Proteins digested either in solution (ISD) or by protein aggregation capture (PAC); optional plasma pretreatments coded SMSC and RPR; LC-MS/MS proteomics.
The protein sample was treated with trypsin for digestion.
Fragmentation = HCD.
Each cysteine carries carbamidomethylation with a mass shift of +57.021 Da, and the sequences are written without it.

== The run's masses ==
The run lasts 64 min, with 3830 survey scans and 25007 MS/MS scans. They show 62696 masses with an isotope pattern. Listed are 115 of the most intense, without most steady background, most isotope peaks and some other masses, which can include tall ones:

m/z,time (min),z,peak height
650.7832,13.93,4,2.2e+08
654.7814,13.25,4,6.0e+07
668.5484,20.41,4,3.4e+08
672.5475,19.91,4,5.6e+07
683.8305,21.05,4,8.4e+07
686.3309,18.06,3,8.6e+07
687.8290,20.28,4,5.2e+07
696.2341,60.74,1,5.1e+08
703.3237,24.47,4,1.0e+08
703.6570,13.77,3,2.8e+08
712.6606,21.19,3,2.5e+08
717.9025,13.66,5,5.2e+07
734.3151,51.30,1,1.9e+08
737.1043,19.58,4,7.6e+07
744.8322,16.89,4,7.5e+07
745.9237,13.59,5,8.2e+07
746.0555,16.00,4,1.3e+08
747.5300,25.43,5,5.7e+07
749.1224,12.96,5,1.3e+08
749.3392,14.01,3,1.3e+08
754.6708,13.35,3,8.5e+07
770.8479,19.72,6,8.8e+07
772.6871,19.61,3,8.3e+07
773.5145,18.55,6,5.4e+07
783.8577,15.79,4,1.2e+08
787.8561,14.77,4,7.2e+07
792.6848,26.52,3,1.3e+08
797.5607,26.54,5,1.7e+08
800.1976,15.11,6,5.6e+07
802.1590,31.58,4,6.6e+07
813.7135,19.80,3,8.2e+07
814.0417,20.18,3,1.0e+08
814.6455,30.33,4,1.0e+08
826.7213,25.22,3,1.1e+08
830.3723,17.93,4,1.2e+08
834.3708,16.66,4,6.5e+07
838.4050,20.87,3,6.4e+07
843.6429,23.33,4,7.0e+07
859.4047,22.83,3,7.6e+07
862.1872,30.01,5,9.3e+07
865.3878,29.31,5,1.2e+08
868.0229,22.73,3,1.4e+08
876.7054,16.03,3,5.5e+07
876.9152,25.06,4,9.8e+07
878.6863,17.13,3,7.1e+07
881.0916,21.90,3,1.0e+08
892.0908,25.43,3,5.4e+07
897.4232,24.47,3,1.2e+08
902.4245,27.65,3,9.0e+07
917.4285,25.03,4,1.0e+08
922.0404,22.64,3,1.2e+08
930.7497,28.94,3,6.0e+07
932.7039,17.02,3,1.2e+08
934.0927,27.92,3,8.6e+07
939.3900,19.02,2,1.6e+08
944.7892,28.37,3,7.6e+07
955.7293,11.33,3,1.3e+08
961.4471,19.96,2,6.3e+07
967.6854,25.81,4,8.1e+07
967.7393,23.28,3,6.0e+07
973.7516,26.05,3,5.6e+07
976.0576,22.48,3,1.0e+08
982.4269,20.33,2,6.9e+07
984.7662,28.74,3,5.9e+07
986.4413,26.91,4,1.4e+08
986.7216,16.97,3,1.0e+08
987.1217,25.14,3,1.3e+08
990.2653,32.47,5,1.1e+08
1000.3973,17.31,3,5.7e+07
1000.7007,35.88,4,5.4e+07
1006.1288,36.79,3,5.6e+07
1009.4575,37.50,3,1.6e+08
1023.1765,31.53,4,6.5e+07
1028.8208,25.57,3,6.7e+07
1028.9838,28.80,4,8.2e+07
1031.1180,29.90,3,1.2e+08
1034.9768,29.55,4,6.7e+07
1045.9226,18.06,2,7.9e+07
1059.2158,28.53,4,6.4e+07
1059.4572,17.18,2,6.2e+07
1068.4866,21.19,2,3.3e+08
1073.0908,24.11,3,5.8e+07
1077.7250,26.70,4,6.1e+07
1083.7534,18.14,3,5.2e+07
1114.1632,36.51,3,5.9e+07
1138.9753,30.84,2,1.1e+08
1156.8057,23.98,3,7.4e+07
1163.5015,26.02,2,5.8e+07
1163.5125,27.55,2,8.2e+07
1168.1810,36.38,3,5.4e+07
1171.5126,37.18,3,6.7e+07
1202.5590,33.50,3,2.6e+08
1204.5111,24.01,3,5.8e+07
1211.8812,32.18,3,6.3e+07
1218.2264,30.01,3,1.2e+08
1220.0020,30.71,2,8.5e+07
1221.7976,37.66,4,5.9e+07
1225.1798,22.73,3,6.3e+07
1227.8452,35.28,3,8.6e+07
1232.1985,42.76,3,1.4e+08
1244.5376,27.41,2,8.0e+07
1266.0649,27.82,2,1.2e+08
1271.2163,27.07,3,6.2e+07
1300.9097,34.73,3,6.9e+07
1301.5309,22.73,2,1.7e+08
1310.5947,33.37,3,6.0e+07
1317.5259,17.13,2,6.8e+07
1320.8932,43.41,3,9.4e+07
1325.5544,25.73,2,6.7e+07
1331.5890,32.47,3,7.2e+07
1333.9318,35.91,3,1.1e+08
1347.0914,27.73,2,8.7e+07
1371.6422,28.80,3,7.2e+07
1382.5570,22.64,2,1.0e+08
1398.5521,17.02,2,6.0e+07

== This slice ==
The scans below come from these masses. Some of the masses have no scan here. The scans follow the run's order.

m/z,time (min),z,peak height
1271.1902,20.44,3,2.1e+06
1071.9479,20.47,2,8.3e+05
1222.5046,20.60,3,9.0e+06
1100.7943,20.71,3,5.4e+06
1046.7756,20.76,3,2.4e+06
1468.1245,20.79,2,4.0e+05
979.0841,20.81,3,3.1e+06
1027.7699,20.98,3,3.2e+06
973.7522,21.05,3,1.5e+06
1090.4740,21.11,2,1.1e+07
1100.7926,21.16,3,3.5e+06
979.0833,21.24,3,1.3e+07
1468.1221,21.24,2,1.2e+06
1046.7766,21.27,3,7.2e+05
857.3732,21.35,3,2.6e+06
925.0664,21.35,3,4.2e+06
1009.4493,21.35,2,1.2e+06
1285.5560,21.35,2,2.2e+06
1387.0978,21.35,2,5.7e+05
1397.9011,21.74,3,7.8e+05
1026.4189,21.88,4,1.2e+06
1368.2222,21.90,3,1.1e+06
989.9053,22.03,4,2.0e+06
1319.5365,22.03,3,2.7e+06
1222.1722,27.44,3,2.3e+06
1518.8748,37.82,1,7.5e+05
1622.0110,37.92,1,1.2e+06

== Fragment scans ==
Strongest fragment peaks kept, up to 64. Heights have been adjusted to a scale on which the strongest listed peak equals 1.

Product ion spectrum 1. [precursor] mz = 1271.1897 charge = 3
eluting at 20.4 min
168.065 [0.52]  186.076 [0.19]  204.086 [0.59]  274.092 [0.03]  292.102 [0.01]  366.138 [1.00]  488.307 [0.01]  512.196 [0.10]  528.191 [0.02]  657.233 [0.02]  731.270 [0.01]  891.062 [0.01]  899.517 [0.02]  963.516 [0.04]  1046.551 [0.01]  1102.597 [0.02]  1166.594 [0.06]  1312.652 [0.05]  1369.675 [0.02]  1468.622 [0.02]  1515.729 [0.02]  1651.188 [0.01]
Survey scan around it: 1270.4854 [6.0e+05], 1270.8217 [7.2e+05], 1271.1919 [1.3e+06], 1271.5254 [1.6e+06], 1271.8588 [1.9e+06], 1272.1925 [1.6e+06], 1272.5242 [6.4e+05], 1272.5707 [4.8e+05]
Ion assignments: none made
Rank 1: none found

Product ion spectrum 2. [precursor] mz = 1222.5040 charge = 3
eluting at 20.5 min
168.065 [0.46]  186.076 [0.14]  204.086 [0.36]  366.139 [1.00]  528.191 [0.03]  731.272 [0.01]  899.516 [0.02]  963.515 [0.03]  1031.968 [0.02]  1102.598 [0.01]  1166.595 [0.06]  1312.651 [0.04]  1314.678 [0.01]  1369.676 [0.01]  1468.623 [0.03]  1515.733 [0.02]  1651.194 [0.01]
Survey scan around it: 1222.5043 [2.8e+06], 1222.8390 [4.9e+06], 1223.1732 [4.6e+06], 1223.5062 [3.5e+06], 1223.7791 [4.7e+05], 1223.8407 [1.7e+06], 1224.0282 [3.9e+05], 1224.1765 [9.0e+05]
Ion assignments: none made
Rank 1: no peptide assigned

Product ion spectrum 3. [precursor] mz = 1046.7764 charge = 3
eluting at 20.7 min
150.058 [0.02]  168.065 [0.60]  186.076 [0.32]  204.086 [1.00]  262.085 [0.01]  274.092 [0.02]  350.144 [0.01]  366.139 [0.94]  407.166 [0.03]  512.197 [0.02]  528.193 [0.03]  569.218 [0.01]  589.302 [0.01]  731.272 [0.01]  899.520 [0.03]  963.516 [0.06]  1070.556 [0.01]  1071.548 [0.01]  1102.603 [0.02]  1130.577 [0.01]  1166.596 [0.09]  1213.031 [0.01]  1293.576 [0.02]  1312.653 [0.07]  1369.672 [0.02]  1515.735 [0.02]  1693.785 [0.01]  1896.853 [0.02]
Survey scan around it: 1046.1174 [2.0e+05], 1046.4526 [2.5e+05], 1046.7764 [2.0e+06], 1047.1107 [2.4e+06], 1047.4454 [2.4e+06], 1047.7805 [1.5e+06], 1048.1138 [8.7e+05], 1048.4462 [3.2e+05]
Ion assignments:
| m/z | ion |
|---|---|
| 262.085 | b(2) |
| 589.302 | b(5) |
| 168.065 | HexNAc-2H2O oxonium |
| 186.076 | HexNAc-H2O oxonium |
| 204.086 | HexNAc oxonium |
| 366.139 | HexHexNAc oxonium |
| 512.197 | HexHexNAcFuc oxonium |
| 528.193 | Hex2HexNAc oxonium |
| 963.516 | Y0 |
| 1166.596 | Y1 |
| 1312.653 | Y1+Fuc |
| 1369.672 | Y2 |
| 1515.735 | Y2+Fuc |
| 1693.785 | Y4 |
Rank 1: N(HexNAc6Hex5Fuc1)M(ox)TLLVEK
Confidence in the match: 90%

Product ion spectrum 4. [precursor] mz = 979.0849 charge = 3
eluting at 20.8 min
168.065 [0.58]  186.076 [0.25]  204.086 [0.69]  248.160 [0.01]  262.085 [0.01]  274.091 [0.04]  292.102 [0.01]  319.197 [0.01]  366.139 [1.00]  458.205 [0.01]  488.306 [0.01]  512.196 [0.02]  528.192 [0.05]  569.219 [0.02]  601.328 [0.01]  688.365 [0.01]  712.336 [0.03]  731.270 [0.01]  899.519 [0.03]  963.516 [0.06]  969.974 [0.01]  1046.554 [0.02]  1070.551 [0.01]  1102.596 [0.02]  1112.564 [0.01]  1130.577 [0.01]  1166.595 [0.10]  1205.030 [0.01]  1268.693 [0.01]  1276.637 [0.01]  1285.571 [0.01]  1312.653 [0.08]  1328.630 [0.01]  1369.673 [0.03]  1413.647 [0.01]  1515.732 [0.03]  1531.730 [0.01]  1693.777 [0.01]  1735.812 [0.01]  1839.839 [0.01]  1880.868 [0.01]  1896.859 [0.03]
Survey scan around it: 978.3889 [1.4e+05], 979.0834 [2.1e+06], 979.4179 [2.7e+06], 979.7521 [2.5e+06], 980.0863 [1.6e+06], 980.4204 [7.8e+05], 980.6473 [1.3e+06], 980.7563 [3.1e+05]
Ion assignments:
| m/z | ion |
|---|---|
| 488.306 | y(4) |
| 262.085 | b(2) |
| 688.365 | b(6) |
| 458.205 | b(4)-H2O |
| 168.065 | HexNAc-2H2O oxonium |
| 186.076 | HexNAc-H2O oxonium |
| 204.086 | HexNAc oxonium |
| 366.139 | HexHexNAc oxonium |
| 512.196 | HexHexNAcFuc oxonium |
| 528.192 | Hex2HexNAc oxonium |
| 963.516 | Y0 |
| 1166.595 | Y1 |
| 1312.653 | Y1+Fuc |
| 1369.673 | Y2 |
| 1515.732 | Y2+Fuc |
| 1531.730 | Y3 |
| 1693.777 | Y4 |
Rank 1: NM(ox)TLLVEK with an N-glycan of about 1972 Da, composition not settled
Confidence in the match: 90%

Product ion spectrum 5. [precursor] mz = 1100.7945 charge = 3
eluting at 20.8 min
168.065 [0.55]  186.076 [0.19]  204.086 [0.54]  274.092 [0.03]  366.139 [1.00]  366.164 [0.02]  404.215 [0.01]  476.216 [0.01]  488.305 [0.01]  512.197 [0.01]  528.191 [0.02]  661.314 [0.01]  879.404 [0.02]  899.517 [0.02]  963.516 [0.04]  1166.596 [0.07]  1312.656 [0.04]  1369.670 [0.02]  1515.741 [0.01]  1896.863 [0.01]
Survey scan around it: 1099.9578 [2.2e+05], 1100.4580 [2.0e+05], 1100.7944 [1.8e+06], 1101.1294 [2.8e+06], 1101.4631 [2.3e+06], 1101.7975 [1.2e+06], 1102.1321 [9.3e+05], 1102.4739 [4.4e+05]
Ion assignments: none made
Rank 1: no confident match

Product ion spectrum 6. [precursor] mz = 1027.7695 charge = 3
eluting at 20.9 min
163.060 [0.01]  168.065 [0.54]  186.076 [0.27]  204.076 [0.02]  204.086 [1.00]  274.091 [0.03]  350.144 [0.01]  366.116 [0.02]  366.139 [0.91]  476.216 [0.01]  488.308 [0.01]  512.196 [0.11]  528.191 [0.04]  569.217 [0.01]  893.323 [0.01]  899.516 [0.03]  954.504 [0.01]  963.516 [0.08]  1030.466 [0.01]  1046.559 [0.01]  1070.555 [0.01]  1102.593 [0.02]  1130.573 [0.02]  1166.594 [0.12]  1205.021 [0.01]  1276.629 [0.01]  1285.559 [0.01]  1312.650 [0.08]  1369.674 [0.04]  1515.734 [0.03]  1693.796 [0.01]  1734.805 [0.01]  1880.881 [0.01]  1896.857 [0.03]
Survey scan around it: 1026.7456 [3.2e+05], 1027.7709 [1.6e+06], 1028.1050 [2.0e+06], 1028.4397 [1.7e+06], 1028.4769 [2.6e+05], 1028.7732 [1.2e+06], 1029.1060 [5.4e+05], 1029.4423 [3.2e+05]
Ion assignments: none made
Rank 1: no confident match

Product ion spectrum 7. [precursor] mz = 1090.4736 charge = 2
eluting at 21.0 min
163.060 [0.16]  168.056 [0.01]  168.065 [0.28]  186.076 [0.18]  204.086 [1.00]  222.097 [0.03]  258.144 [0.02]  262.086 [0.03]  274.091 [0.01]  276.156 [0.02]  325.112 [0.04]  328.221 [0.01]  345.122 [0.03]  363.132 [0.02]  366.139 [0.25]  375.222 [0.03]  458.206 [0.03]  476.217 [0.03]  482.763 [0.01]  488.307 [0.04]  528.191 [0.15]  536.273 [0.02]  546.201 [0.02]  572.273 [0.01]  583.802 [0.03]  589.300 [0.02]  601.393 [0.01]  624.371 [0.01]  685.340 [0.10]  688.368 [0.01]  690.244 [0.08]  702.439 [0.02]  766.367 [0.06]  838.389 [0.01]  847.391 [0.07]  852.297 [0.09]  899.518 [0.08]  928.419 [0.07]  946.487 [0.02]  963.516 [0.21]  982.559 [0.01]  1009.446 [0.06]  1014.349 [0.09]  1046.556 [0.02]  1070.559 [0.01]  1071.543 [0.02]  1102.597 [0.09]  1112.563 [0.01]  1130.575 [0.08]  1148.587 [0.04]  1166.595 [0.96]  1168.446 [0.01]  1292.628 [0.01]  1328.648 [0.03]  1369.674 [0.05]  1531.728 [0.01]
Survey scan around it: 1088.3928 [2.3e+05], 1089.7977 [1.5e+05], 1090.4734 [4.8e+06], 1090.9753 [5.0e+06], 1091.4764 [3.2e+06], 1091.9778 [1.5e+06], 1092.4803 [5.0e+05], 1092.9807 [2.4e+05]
Ion assignments:
| m/z | ion |
|---|---|
| 276.156 | y(2) |
| 375.222 | y(3) |
| 488.307 | y(4) |
| 601.393 | y(5) |
| 702.439 | y(6) |
| 262.086 | b(2) |
| 363.132 | b(3) |
| 476.217 | b(4) |
| 589.300 | b(5) |
| 688.368 | b(6) |
| 258.144 | y(2)-H2O |
| 345.122 | b(3)-H2O |
| 458.206 | b(4)-H2O |
| 572.273 | b(5)-NH3 |
| 624.371 | b(6)-CH4SO |
| 168.065 | HexNAc-2H2O oxonium |
| 186.076 | HexNAc-H2O oxonium |
| 204.086 | HexNAc oxonium |
| 366.139 | HexHexNAc oxonium |
| 528.191 | Hex2HexNAc oxonium |
| 583.802 | Y1^2 |
| 685.340 | Y2^2 |
| 766.367 | Y3^2 |
| 847.391 | Y4^2 |
| 928.419 | Y5^2 |
| 963.516 | Y0 |
| 1166.595 | Y1 |
| 1369.674 | Y2 |
| 1531.728 | Y3 |
| 328.221 | TLL internal |
Rank 1: N(HexNAc2Hex5)M(ox)TLLVEK
Confidence in the match: 90%

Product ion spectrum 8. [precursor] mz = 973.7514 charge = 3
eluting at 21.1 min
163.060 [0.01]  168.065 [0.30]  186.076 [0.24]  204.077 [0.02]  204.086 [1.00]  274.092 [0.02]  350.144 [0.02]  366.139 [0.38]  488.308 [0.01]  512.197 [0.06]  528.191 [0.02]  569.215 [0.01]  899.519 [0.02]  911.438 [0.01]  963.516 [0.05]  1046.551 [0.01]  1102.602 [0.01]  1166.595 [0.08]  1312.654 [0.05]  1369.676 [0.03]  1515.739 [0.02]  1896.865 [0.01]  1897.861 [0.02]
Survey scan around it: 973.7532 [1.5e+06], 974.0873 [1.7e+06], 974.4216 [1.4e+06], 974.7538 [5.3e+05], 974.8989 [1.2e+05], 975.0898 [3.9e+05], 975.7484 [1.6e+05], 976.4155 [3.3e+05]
Ion assignments: none made
Rank 1: not identified

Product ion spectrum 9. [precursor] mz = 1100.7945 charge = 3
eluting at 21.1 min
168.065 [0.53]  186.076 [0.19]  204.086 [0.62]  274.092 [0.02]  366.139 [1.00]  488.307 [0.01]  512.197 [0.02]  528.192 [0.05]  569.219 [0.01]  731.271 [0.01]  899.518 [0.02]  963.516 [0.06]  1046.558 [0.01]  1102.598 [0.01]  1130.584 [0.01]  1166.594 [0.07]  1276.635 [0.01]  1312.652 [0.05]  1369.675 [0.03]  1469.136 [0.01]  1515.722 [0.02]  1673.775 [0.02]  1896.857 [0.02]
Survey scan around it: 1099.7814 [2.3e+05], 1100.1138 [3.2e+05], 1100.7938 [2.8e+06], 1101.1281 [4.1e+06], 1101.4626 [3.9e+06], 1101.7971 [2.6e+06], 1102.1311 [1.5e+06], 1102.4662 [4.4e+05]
Ion assignments: none made
Rank 1: none found

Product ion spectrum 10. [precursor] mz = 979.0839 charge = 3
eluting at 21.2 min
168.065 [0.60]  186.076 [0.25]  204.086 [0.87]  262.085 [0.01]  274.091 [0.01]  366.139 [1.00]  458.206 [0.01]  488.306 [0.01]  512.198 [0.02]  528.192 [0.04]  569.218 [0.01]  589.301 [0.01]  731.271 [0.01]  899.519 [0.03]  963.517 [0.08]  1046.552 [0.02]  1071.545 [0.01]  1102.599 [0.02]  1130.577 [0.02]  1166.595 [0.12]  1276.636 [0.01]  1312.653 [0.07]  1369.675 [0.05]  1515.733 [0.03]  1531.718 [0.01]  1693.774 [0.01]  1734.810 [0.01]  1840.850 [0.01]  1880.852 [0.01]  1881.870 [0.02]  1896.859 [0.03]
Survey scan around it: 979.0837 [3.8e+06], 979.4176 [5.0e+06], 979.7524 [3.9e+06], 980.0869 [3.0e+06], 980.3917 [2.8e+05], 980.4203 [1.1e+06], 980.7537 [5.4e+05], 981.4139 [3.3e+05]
Ion assignments:
| m/z | ion |
|---|---|
| 488.306 | y(4) |
| 262.085 | b(2) |
| 589.301 | b(5) |
| 458.206 | b(4)-H2O |
| 168.065 | HexNAc-2H2O oxonium |
| 186.076 | HexNAc-H2O oxonium |
| 204.086 | HexNAc oxonium |
| 366.139 | HexHexNAc oxonium |
| 512.198 | HexHexNAcFuc oxonium |
| 528.192 | Hex2HexNAc oxonium |
| 963.517 | Y0 |
| 1166.595 | Y1 |
| 1312.653 | Y1+Fuc |
| 1369.675 | Y2 |
| 1515.733 | Y2+Fuc |
| 1531.718 | Y3 |
| 1693.774 | Y4 |
Rank 1: N(HexNAc5Hex5Fuc1)M(ox)TLLVEK
Confidence in the match: 90%

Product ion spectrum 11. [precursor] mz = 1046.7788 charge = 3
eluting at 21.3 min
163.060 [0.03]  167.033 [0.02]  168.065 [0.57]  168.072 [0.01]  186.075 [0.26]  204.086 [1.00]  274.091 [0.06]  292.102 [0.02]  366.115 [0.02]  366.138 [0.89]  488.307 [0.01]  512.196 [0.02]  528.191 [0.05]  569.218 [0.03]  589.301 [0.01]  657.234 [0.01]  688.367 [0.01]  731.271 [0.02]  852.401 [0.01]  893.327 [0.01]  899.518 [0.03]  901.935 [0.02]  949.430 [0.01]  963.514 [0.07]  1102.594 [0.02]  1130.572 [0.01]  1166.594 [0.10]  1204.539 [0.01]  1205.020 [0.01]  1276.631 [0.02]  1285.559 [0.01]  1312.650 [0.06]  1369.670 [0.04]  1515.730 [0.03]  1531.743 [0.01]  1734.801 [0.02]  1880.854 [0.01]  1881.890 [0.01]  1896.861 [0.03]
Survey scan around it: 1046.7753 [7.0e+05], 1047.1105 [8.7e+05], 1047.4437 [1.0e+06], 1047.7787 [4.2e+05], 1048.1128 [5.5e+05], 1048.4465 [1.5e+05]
Ion assignments:
| m/z | ion |
|---|---|
| 488.307 | y(4) |
| 589.301 | b(5) |
| 688.367 | b(6) |
| 168.065 | HexNAc-2H2O oxonium |
| 186.075 | HexNAc-H2O oxonium |
| 204.086 | HexNAc oxonium |
| 366.138 | HexHexNAc oxonium |
| 512.196 | HexHexNAcFuc oxonium |
| 528.191 | Hex2HexNAc oxonium |
| 963.514 | Y0 |
| 1166.594 | Y1 |
| 1312.650 | Y1+Fuc |
| 1369.670 | Y2 |
| 1515.730 | Y2+Fuc |
| 1531.743 | Y3 |
Rank 1: NM(ox)TLLVEK with an N-glycan of about 2175 Da, composition not settled
Confidence in the match: 90%

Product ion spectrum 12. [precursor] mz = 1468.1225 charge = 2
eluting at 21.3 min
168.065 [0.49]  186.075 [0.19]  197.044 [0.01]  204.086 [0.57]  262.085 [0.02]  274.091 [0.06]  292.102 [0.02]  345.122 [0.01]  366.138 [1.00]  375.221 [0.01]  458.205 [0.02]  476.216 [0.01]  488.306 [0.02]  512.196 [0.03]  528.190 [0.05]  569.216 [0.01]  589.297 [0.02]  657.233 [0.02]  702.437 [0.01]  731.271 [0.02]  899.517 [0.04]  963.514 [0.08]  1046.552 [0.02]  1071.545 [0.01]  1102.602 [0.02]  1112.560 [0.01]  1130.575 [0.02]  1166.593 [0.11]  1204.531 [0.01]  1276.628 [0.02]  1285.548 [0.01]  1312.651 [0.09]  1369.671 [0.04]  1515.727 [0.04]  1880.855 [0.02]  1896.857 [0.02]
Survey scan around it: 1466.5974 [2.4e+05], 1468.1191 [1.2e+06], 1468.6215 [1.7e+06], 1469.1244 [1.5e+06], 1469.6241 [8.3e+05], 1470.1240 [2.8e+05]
Ion assignments:
| m/z | ion |
|---|---|
| 375.221 | y(3) |
| 488.306 | y(4) |
| 702.437 | y(6) |
| 262.085 | b(2) |
| 476.216 | b(4) |
| 589.297 | b(5) |
| 345.122 | b(3)-H2O |
| 458.205 | b(4)-H2O |
| 168.065 | HexNAc-2H2O oxonium |
| 186.075 | HexNAc-H2O oxonium |
| 204.086 | HexNAc oxonium |
| 366.138 | HexHexNAc oxonium |
| 512.196 | HexHexNAcFuc oxonium |
| 528.190 | Hex2HexNAc oxonium |
| 963.514 | Y0 |
| 1166.593 | Y1 |
| 1312.651 | Y1+Fuc |
| 1369.671 | Y2 |
| 1515.727 | Y2+Fuc |
Rank 1: NM(ox)TLLVEK with an N-glycan of about 1972 Da, composition not settled
Confidence in the match: 90%

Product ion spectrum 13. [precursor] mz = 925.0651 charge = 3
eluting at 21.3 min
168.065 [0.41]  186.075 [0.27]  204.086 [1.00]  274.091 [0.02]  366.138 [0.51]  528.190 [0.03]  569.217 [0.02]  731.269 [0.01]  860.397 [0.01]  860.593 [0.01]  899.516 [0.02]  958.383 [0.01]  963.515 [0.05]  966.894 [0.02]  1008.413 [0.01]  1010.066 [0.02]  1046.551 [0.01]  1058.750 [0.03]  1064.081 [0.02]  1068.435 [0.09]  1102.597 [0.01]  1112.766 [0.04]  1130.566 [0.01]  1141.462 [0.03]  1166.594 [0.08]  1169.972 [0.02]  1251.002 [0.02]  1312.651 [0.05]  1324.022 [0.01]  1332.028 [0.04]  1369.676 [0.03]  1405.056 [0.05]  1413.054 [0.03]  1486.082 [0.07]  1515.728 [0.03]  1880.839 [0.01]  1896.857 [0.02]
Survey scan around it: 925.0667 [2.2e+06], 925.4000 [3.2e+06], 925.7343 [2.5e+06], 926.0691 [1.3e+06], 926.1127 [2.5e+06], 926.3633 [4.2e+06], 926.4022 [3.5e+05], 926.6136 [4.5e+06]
Ion assignments: none made
Rank 1: none found

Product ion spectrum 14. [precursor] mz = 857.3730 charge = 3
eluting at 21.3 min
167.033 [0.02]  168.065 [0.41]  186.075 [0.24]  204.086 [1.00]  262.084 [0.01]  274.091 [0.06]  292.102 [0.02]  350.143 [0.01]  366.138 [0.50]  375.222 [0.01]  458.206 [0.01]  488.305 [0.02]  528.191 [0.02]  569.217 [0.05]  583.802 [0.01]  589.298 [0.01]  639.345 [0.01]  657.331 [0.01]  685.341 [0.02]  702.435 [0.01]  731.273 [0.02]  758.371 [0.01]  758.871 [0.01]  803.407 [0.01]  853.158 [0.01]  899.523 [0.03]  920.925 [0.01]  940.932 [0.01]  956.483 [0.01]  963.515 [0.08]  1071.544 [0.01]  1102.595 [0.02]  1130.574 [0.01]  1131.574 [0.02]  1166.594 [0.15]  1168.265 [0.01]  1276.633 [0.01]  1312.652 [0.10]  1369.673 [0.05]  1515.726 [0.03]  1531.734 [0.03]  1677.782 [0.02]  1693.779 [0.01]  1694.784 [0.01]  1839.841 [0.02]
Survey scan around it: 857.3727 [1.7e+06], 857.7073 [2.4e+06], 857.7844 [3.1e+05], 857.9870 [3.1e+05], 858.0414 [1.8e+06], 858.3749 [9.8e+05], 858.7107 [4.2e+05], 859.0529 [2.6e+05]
Ion assignments:
| m/z | ion |
|---|---|
| 375.222 | y(3) |
| 488.305 | y(4) |
| 702.435 | y(6) |
| 262.084 | b(2) |
| 589.298 | b(5) |
| 458.206 | b(4)-H2O |
| 168.065 | HexNAc-2H2O oxonium |
| 186.075 | HexNAc-H2O oxonium |
| 204.086 | HexNAc oxonium |
| 366.138 | HexHexNAc oxonium |
| 528.191 | Hex2HexNAc oxonium |
| 583.802 | Y1^2 |
| 685.341 | Y2^2 |
| 758.371 | Y2+Fuc^2 |
| 963.515 | Y0 |
| 1166.594 | Y1 |
| 1312.652 | Y1+Fuc |
| 1369.673 | Y2 |
| 1515.726 | Y2+Fuc |
| 1531.734 | Y3 |
| 1693.779 | Y4 |
| 758.871 | Y2+Fuc^2 iso1 |
| 1694.784 | Y4 iso1 |
Rank 1: NM(ox)TLLVEK, glycosylated (about 1607 Da of glycan, composition uncertain)
Confidence in the match: 90%

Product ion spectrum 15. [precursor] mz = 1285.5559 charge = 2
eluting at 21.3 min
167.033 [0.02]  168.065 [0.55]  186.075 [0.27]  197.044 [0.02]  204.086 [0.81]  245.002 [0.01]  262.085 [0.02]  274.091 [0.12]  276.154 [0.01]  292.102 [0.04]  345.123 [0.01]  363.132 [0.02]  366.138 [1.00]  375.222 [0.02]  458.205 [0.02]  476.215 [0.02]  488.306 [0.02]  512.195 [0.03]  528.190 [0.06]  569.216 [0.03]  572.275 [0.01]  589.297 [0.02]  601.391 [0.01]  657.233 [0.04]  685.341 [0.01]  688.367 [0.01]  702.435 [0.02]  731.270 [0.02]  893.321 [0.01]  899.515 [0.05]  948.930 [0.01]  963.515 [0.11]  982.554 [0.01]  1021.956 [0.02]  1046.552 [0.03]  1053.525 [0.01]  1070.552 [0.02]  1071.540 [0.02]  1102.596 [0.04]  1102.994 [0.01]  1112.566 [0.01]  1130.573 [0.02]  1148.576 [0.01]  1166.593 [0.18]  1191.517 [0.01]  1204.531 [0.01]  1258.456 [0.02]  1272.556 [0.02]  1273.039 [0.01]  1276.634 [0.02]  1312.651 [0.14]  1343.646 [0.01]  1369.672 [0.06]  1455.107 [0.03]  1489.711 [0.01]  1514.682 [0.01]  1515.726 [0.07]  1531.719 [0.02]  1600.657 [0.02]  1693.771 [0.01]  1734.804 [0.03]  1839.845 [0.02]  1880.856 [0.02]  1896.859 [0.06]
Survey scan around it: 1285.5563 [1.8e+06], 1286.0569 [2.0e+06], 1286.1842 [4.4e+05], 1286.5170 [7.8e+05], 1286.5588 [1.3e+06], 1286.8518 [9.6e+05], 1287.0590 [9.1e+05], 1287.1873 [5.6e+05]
Ion assignments:
| m/z | ion |
|---|---|
| 276.154 | y(2) |
| 375.222 | y(3) |
| 488.306 | y(4) |
| 601.391 | y(5) |
| 702.435 | y(6) |
| 262.085 | b(2) |
| 363.132 | b(3) |
| 476.215 | b(4) |
| 589.297 | b(5) |
| 688.367 | b(6) |
| 345.123 | b(3)-H2O |
| 458.205 | b(4)-H2O |
| 572.275 | b(5)-NH3 |
| 168.065 | HexNAc-2H2O oxonium |
| 186.075 | HexNAc-H2O oxonium |
| 204.086 | HexNAc oxonium |
| 366.138 | HexHexNAc oxonium |
| 512.195 | HexHexNAcFuc oxonium |
| 528.190 | Hex2HexNAc oxonium |
| 685.341 | Y2^2 |
| 963.515 | Y0 |
| 1166.593 | Y1 |
| 1312.651 | Y1+Fuc |
| 1369.672 | Y2 |
| 1515.726 | Y2+Fuc |
| 1531.719 | Y3 |
| 1693.771 | Y4 |
Rank 1: NM(ox)TLLVEK with an N-glycan of about 1607 Da, composition not settled
Confidence in the match: 90%

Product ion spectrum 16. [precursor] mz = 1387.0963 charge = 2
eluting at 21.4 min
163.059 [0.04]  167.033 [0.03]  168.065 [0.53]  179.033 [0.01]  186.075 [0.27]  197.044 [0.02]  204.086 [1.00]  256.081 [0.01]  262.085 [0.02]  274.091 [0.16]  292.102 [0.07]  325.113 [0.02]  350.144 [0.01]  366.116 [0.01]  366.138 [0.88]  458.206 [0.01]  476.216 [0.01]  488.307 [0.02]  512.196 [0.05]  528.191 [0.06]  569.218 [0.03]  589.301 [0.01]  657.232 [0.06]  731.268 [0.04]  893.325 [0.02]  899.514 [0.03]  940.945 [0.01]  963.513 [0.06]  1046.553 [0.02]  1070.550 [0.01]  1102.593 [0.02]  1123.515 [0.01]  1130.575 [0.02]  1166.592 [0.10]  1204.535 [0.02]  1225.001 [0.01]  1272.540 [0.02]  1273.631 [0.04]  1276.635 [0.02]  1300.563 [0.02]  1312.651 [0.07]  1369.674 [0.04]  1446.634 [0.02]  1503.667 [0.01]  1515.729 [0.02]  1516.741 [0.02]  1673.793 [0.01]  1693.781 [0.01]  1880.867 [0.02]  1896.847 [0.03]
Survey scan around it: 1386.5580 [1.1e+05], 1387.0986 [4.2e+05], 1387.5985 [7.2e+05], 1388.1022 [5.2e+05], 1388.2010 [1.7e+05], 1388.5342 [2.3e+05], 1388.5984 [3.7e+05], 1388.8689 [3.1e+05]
Ion assignments:
| m/z | ion |
|---|---|
| 488.307 | y(4) |
| 262.085 | b(2) |
| 476.216 | b(4) |
| 589.301 | b(5) |
| 458.206 | b(4)-H2O |
| 168.065 | HexNAc-2H2O oxonium |
| 186.075 | HexNAc-H2O oxonium |
| 204.086 | HexNAc oxonium |
| 366.138 | HexHexNAc oxonium |
| 512.196 | HexHexNAcFuc oxonium |
| 528.191 | Hex2HexNAc oxonium |
| 963.513 | Y0 |
| 1166.592 | Y1 |
| 1312.651 | Y1+Fuc |
| 1369.674 | Y2 |
| 1515.729 | Y2+Fuc |
| 1693.781 | Y4 |
| 1516.741 | Y2+Fuc iso1 |
Rank 1: NM(ox)TLLVEK with an N-glycan of about 1810 Da, composition not settled
Confidence in the match: 90%

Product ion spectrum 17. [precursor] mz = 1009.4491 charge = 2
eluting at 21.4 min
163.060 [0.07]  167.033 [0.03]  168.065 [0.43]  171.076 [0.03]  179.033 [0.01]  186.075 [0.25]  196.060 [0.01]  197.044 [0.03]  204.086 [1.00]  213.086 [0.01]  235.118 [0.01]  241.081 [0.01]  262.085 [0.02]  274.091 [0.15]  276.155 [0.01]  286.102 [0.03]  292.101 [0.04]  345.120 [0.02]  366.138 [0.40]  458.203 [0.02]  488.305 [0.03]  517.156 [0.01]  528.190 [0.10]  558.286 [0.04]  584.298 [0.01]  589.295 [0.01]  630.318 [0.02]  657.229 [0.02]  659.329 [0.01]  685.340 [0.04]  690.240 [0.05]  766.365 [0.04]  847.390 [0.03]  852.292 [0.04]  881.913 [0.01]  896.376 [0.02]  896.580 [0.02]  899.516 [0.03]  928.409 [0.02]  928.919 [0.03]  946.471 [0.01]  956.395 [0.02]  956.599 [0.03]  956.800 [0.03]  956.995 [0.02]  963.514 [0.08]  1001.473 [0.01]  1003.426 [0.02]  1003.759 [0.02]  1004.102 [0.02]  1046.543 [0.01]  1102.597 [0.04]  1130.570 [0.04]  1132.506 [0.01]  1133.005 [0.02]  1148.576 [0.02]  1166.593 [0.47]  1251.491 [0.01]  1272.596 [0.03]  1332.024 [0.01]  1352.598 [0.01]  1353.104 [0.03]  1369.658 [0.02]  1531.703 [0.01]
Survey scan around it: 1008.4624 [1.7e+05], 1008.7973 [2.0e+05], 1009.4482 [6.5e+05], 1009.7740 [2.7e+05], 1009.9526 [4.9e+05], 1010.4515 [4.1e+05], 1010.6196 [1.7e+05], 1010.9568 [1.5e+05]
Ion assignments:
| m/z | ion |
|---|---|
| 276.155 | y(2) |
| 488.305 | y(4) |
| 262.085 | b(2) |
| 589.295 | b(5) |
| 345.120 | b(3)-H2O |
| 458.203 | b(4)-H2O |
| 168.065 | HexNAc-2H2O oxonium |
| 186.075 | HexNAc-H2O oxonium |
| 204.086 | HexNAc oxonium |
| 366.138 | HexHexNAc oxonium |
| 528.190 | Hex2HexNAc oxonium |
| 685.340 | Y2^2 |
| 766.365 | Y3^2 |
| 847.390 | Y4^2 |
| 928.409 | Y5^2 |
| 963.514 | Y0 |
| 1166.593 | Y1 |
| 1369.658 | Y2 |
| 1531.703 | Y3 |
| 928.919 | Y5^2 iso1 |
Rank 1: NM(ox)TLLVEK carrying about 1054 Da of N-glycan of unsettled composition
Confidence in the match: 90%

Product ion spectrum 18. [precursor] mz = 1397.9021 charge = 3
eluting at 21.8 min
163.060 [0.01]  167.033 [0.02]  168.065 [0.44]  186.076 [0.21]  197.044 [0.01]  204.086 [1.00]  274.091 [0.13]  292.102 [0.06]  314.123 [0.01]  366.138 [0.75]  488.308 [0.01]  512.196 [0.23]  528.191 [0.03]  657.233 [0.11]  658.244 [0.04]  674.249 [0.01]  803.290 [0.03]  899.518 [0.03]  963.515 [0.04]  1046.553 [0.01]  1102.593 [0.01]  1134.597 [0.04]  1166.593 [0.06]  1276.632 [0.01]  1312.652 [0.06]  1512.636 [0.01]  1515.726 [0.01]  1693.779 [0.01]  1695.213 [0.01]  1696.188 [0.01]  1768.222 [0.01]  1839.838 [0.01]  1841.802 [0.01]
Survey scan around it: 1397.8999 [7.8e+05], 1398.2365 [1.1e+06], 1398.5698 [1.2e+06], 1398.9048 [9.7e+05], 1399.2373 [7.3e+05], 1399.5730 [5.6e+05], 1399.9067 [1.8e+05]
Ion assignments: none made
Rank 1: no confident match

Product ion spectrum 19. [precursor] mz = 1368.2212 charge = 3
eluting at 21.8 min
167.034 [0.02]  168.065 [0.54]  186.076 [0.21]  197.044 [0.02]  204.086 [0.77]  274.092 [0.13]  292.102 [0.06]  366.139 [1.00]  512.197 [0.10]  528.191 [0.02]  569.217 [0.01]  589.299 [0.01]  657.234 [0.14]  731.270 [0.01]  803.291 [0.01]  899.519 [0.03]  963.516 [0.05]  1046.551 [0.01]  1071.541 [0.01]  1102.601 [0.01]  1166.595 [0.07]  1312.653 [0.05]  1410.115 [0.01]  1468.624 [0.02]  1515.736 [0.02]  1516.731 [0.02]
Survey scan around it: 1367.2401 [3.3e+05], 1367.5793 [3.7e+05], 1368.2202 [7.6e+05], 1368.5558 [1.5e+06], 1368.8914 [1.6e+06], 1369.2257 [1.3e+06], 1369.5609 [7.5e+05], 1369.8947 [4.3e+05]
Ion assignments: none made
Rank 1: no peptide assigned

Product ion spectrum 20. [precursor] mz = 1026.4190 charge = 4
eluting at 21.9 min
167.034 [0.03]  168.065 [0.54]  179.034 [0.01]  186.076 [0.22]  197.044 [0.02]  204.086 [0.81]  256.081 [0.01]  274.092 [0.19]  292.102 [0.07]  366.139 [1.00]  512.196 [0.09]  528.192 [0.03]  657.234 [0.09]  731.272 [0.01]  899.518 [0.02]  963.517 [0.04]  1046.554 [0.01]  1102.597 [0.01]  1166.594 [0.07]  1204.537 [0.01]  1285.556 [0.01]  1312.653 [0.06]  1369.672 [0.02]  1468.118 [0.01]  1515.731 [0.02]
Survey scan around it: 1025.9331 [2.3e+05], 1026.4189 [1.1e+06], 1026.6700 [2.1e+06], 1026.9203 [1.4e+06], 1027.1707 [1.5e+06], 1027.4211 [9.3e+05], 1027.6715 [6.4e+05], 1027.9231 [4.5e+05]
Ion assignments: none made
Rank 1: none found

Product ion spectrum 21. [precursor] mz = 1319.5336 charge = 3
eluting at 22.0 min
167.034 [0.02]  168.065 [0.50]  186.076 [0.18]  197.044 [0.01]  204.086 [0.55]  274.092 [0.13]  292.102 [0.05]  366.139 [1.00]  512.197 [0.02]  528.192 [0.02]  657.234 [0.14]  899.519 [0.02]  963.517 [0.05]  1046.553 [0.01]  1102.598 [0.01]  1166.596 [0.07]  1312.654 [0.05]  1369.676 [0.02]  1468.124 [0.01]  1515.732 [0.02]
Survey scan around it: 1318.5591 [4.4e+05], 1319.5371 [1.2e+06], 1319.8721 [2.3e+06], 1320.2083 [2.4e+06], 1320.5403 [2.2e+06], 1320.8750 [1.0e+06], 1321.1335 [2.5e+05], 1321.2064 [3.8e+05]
Ion assignments: none made
Rank 1: unknown

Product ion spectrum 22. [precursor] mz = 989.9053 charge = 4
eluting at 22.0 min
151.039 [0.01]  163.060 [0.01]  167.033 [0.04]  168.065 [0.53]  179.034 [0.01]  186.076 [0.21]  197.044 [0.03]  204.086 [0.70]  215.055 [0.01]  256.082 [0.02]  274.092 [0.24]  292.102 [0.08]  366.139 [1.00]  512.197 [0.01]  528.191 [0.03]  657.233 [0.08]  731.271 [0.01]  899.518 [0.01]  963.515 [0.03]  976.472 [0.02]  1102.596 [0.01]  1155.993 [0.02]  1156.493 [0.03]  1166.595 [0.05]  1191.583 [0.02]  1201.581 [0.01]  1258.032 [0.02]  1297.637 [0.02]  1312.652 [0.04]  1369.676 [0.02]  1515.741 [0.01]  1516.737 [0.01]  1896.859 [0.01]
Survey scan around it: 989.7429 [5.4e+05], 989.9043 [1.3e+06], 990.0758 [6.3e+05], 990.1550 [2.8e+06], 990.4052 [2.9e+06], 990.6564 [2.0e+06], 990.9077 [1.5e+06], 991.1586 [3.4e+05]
Ion assignments: none made
Rank 1: no reliable match

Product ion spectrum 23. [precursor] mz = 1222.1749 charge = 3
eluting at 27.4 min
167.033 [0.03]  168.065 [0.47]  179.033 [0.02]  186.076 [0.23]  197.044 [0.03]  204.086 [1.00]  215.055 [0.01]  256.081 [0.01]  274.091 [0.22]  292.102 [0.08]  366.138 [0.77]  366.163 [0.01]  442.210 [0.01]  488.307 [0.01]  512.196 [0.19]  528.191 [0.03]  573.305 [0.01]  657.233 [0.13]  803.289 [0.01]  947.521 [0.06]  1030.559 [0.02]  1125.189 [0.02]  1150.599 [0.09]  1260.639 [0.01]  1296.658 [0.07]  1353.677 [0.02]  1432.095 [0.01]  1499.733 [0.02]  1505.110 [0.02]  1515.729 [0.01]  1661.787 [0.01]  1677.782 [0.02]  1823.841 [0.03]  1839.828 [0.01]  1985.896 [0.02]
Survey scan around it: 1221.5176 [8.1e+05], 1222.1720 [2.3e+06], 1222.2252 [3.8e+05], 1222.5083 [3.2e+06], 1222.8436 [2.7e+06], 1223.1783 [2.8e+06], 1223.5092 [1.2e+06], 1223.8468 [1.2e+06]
Ion assignments:
| m/z | ion |
|---|---|
| 488.307 | y(4) |
| 573.305 | b(5) |
| 442.210 | b(4)-H2O |
| 168.065 | HexNAc-2H2O oxonium |
| 186.076 | HexNAc-H2O oxonium |
| 204.086 | HexNAc oxonium |
| 274.091 | NeuAc-H2O oxonium |
| 292.102 | NeuAc oxonium |
| 366.138 | HexHexNAc oxonium |
| 512.196 | HexHexNAcFuc oxonium |
| 528.191 | Hex2HexNAc oxonium |
| 657.233 | HexHexNAcNeuAc oxonium |
| 947.521 | Y0 |
| 1150.599 | Y1 |
| 1296.658 | Y1+Fuc |
| 1353.677 | Y2 |
| 1499.733 | Y2+Fuc |
| 1515.729 | Y3 |
| 1677.782 | Y4 |
| 1839.828 | Y5 |
Rank 1: N(HexNAc5Hex6Fuc1NeuAc2)MTLLVEK with an M+1 precursor
Confidence in the match: 90%

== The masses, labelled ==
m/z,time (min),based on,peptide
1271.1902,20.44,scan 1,not assigned
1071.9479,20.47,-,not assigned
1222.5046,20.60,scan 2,not assigned
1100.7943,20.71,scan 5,not assigned
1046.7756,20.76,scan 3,N(HexNAc6Hex5Fuc1)M(ox)TLLVEK
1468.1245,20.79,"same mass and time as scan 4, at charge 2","NM(ox)TLLVEK with an N-glycan of about 1972 Da, composition not settled"
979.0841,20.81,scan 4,"NM(ox)TLLVEK with an N-glycan of about 1972 Da, composition not settled"
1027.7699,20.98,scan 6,not assigned
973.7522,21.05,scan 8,not assigned
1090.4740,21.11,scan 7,N(HexNAc2Hex5)M(ox)TLLVEK
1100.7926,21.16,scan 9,not assigned
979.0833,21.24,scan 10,N(HexNAc5Hex5Fuc1)M(ox)TLLVEK
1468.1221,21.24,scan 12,"NM(ox)TLLVEK, glycosylated (about 1972 Da of glycan, composition uncertain)"
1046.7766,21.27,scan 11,"NM(ox)TLLVEK with an N-glycan of about 2175 Da, composition not settled"
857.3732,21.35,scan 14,"NM(ox)TLLVEK with an N-glycan of about 1607 Da, composition not settled"
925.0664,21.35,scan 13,not assigned
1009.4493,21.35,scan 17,"NM(ox)TLLVEK, glycosylated (about 1054 Da of glycan, composition uncertain)"
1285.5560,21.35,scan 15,"NM(ox)TLLVEK with an N-glycan of about 1607 Da, composition not settled"
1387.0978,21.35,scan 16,NM(ox)TLLVEK carrying about 1810 Da of N-glycan of unsettled composition
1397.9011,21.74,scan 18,not assigned
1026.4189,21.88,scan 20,not assigned
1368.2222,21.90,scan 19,not assigned
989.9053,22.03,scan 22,not assigned
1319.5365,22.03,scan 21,not assigned
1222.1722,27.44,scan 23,N(HexNAc5Hex6Fuc1NeuAc2)MTLLVEK with an M+1 precursor
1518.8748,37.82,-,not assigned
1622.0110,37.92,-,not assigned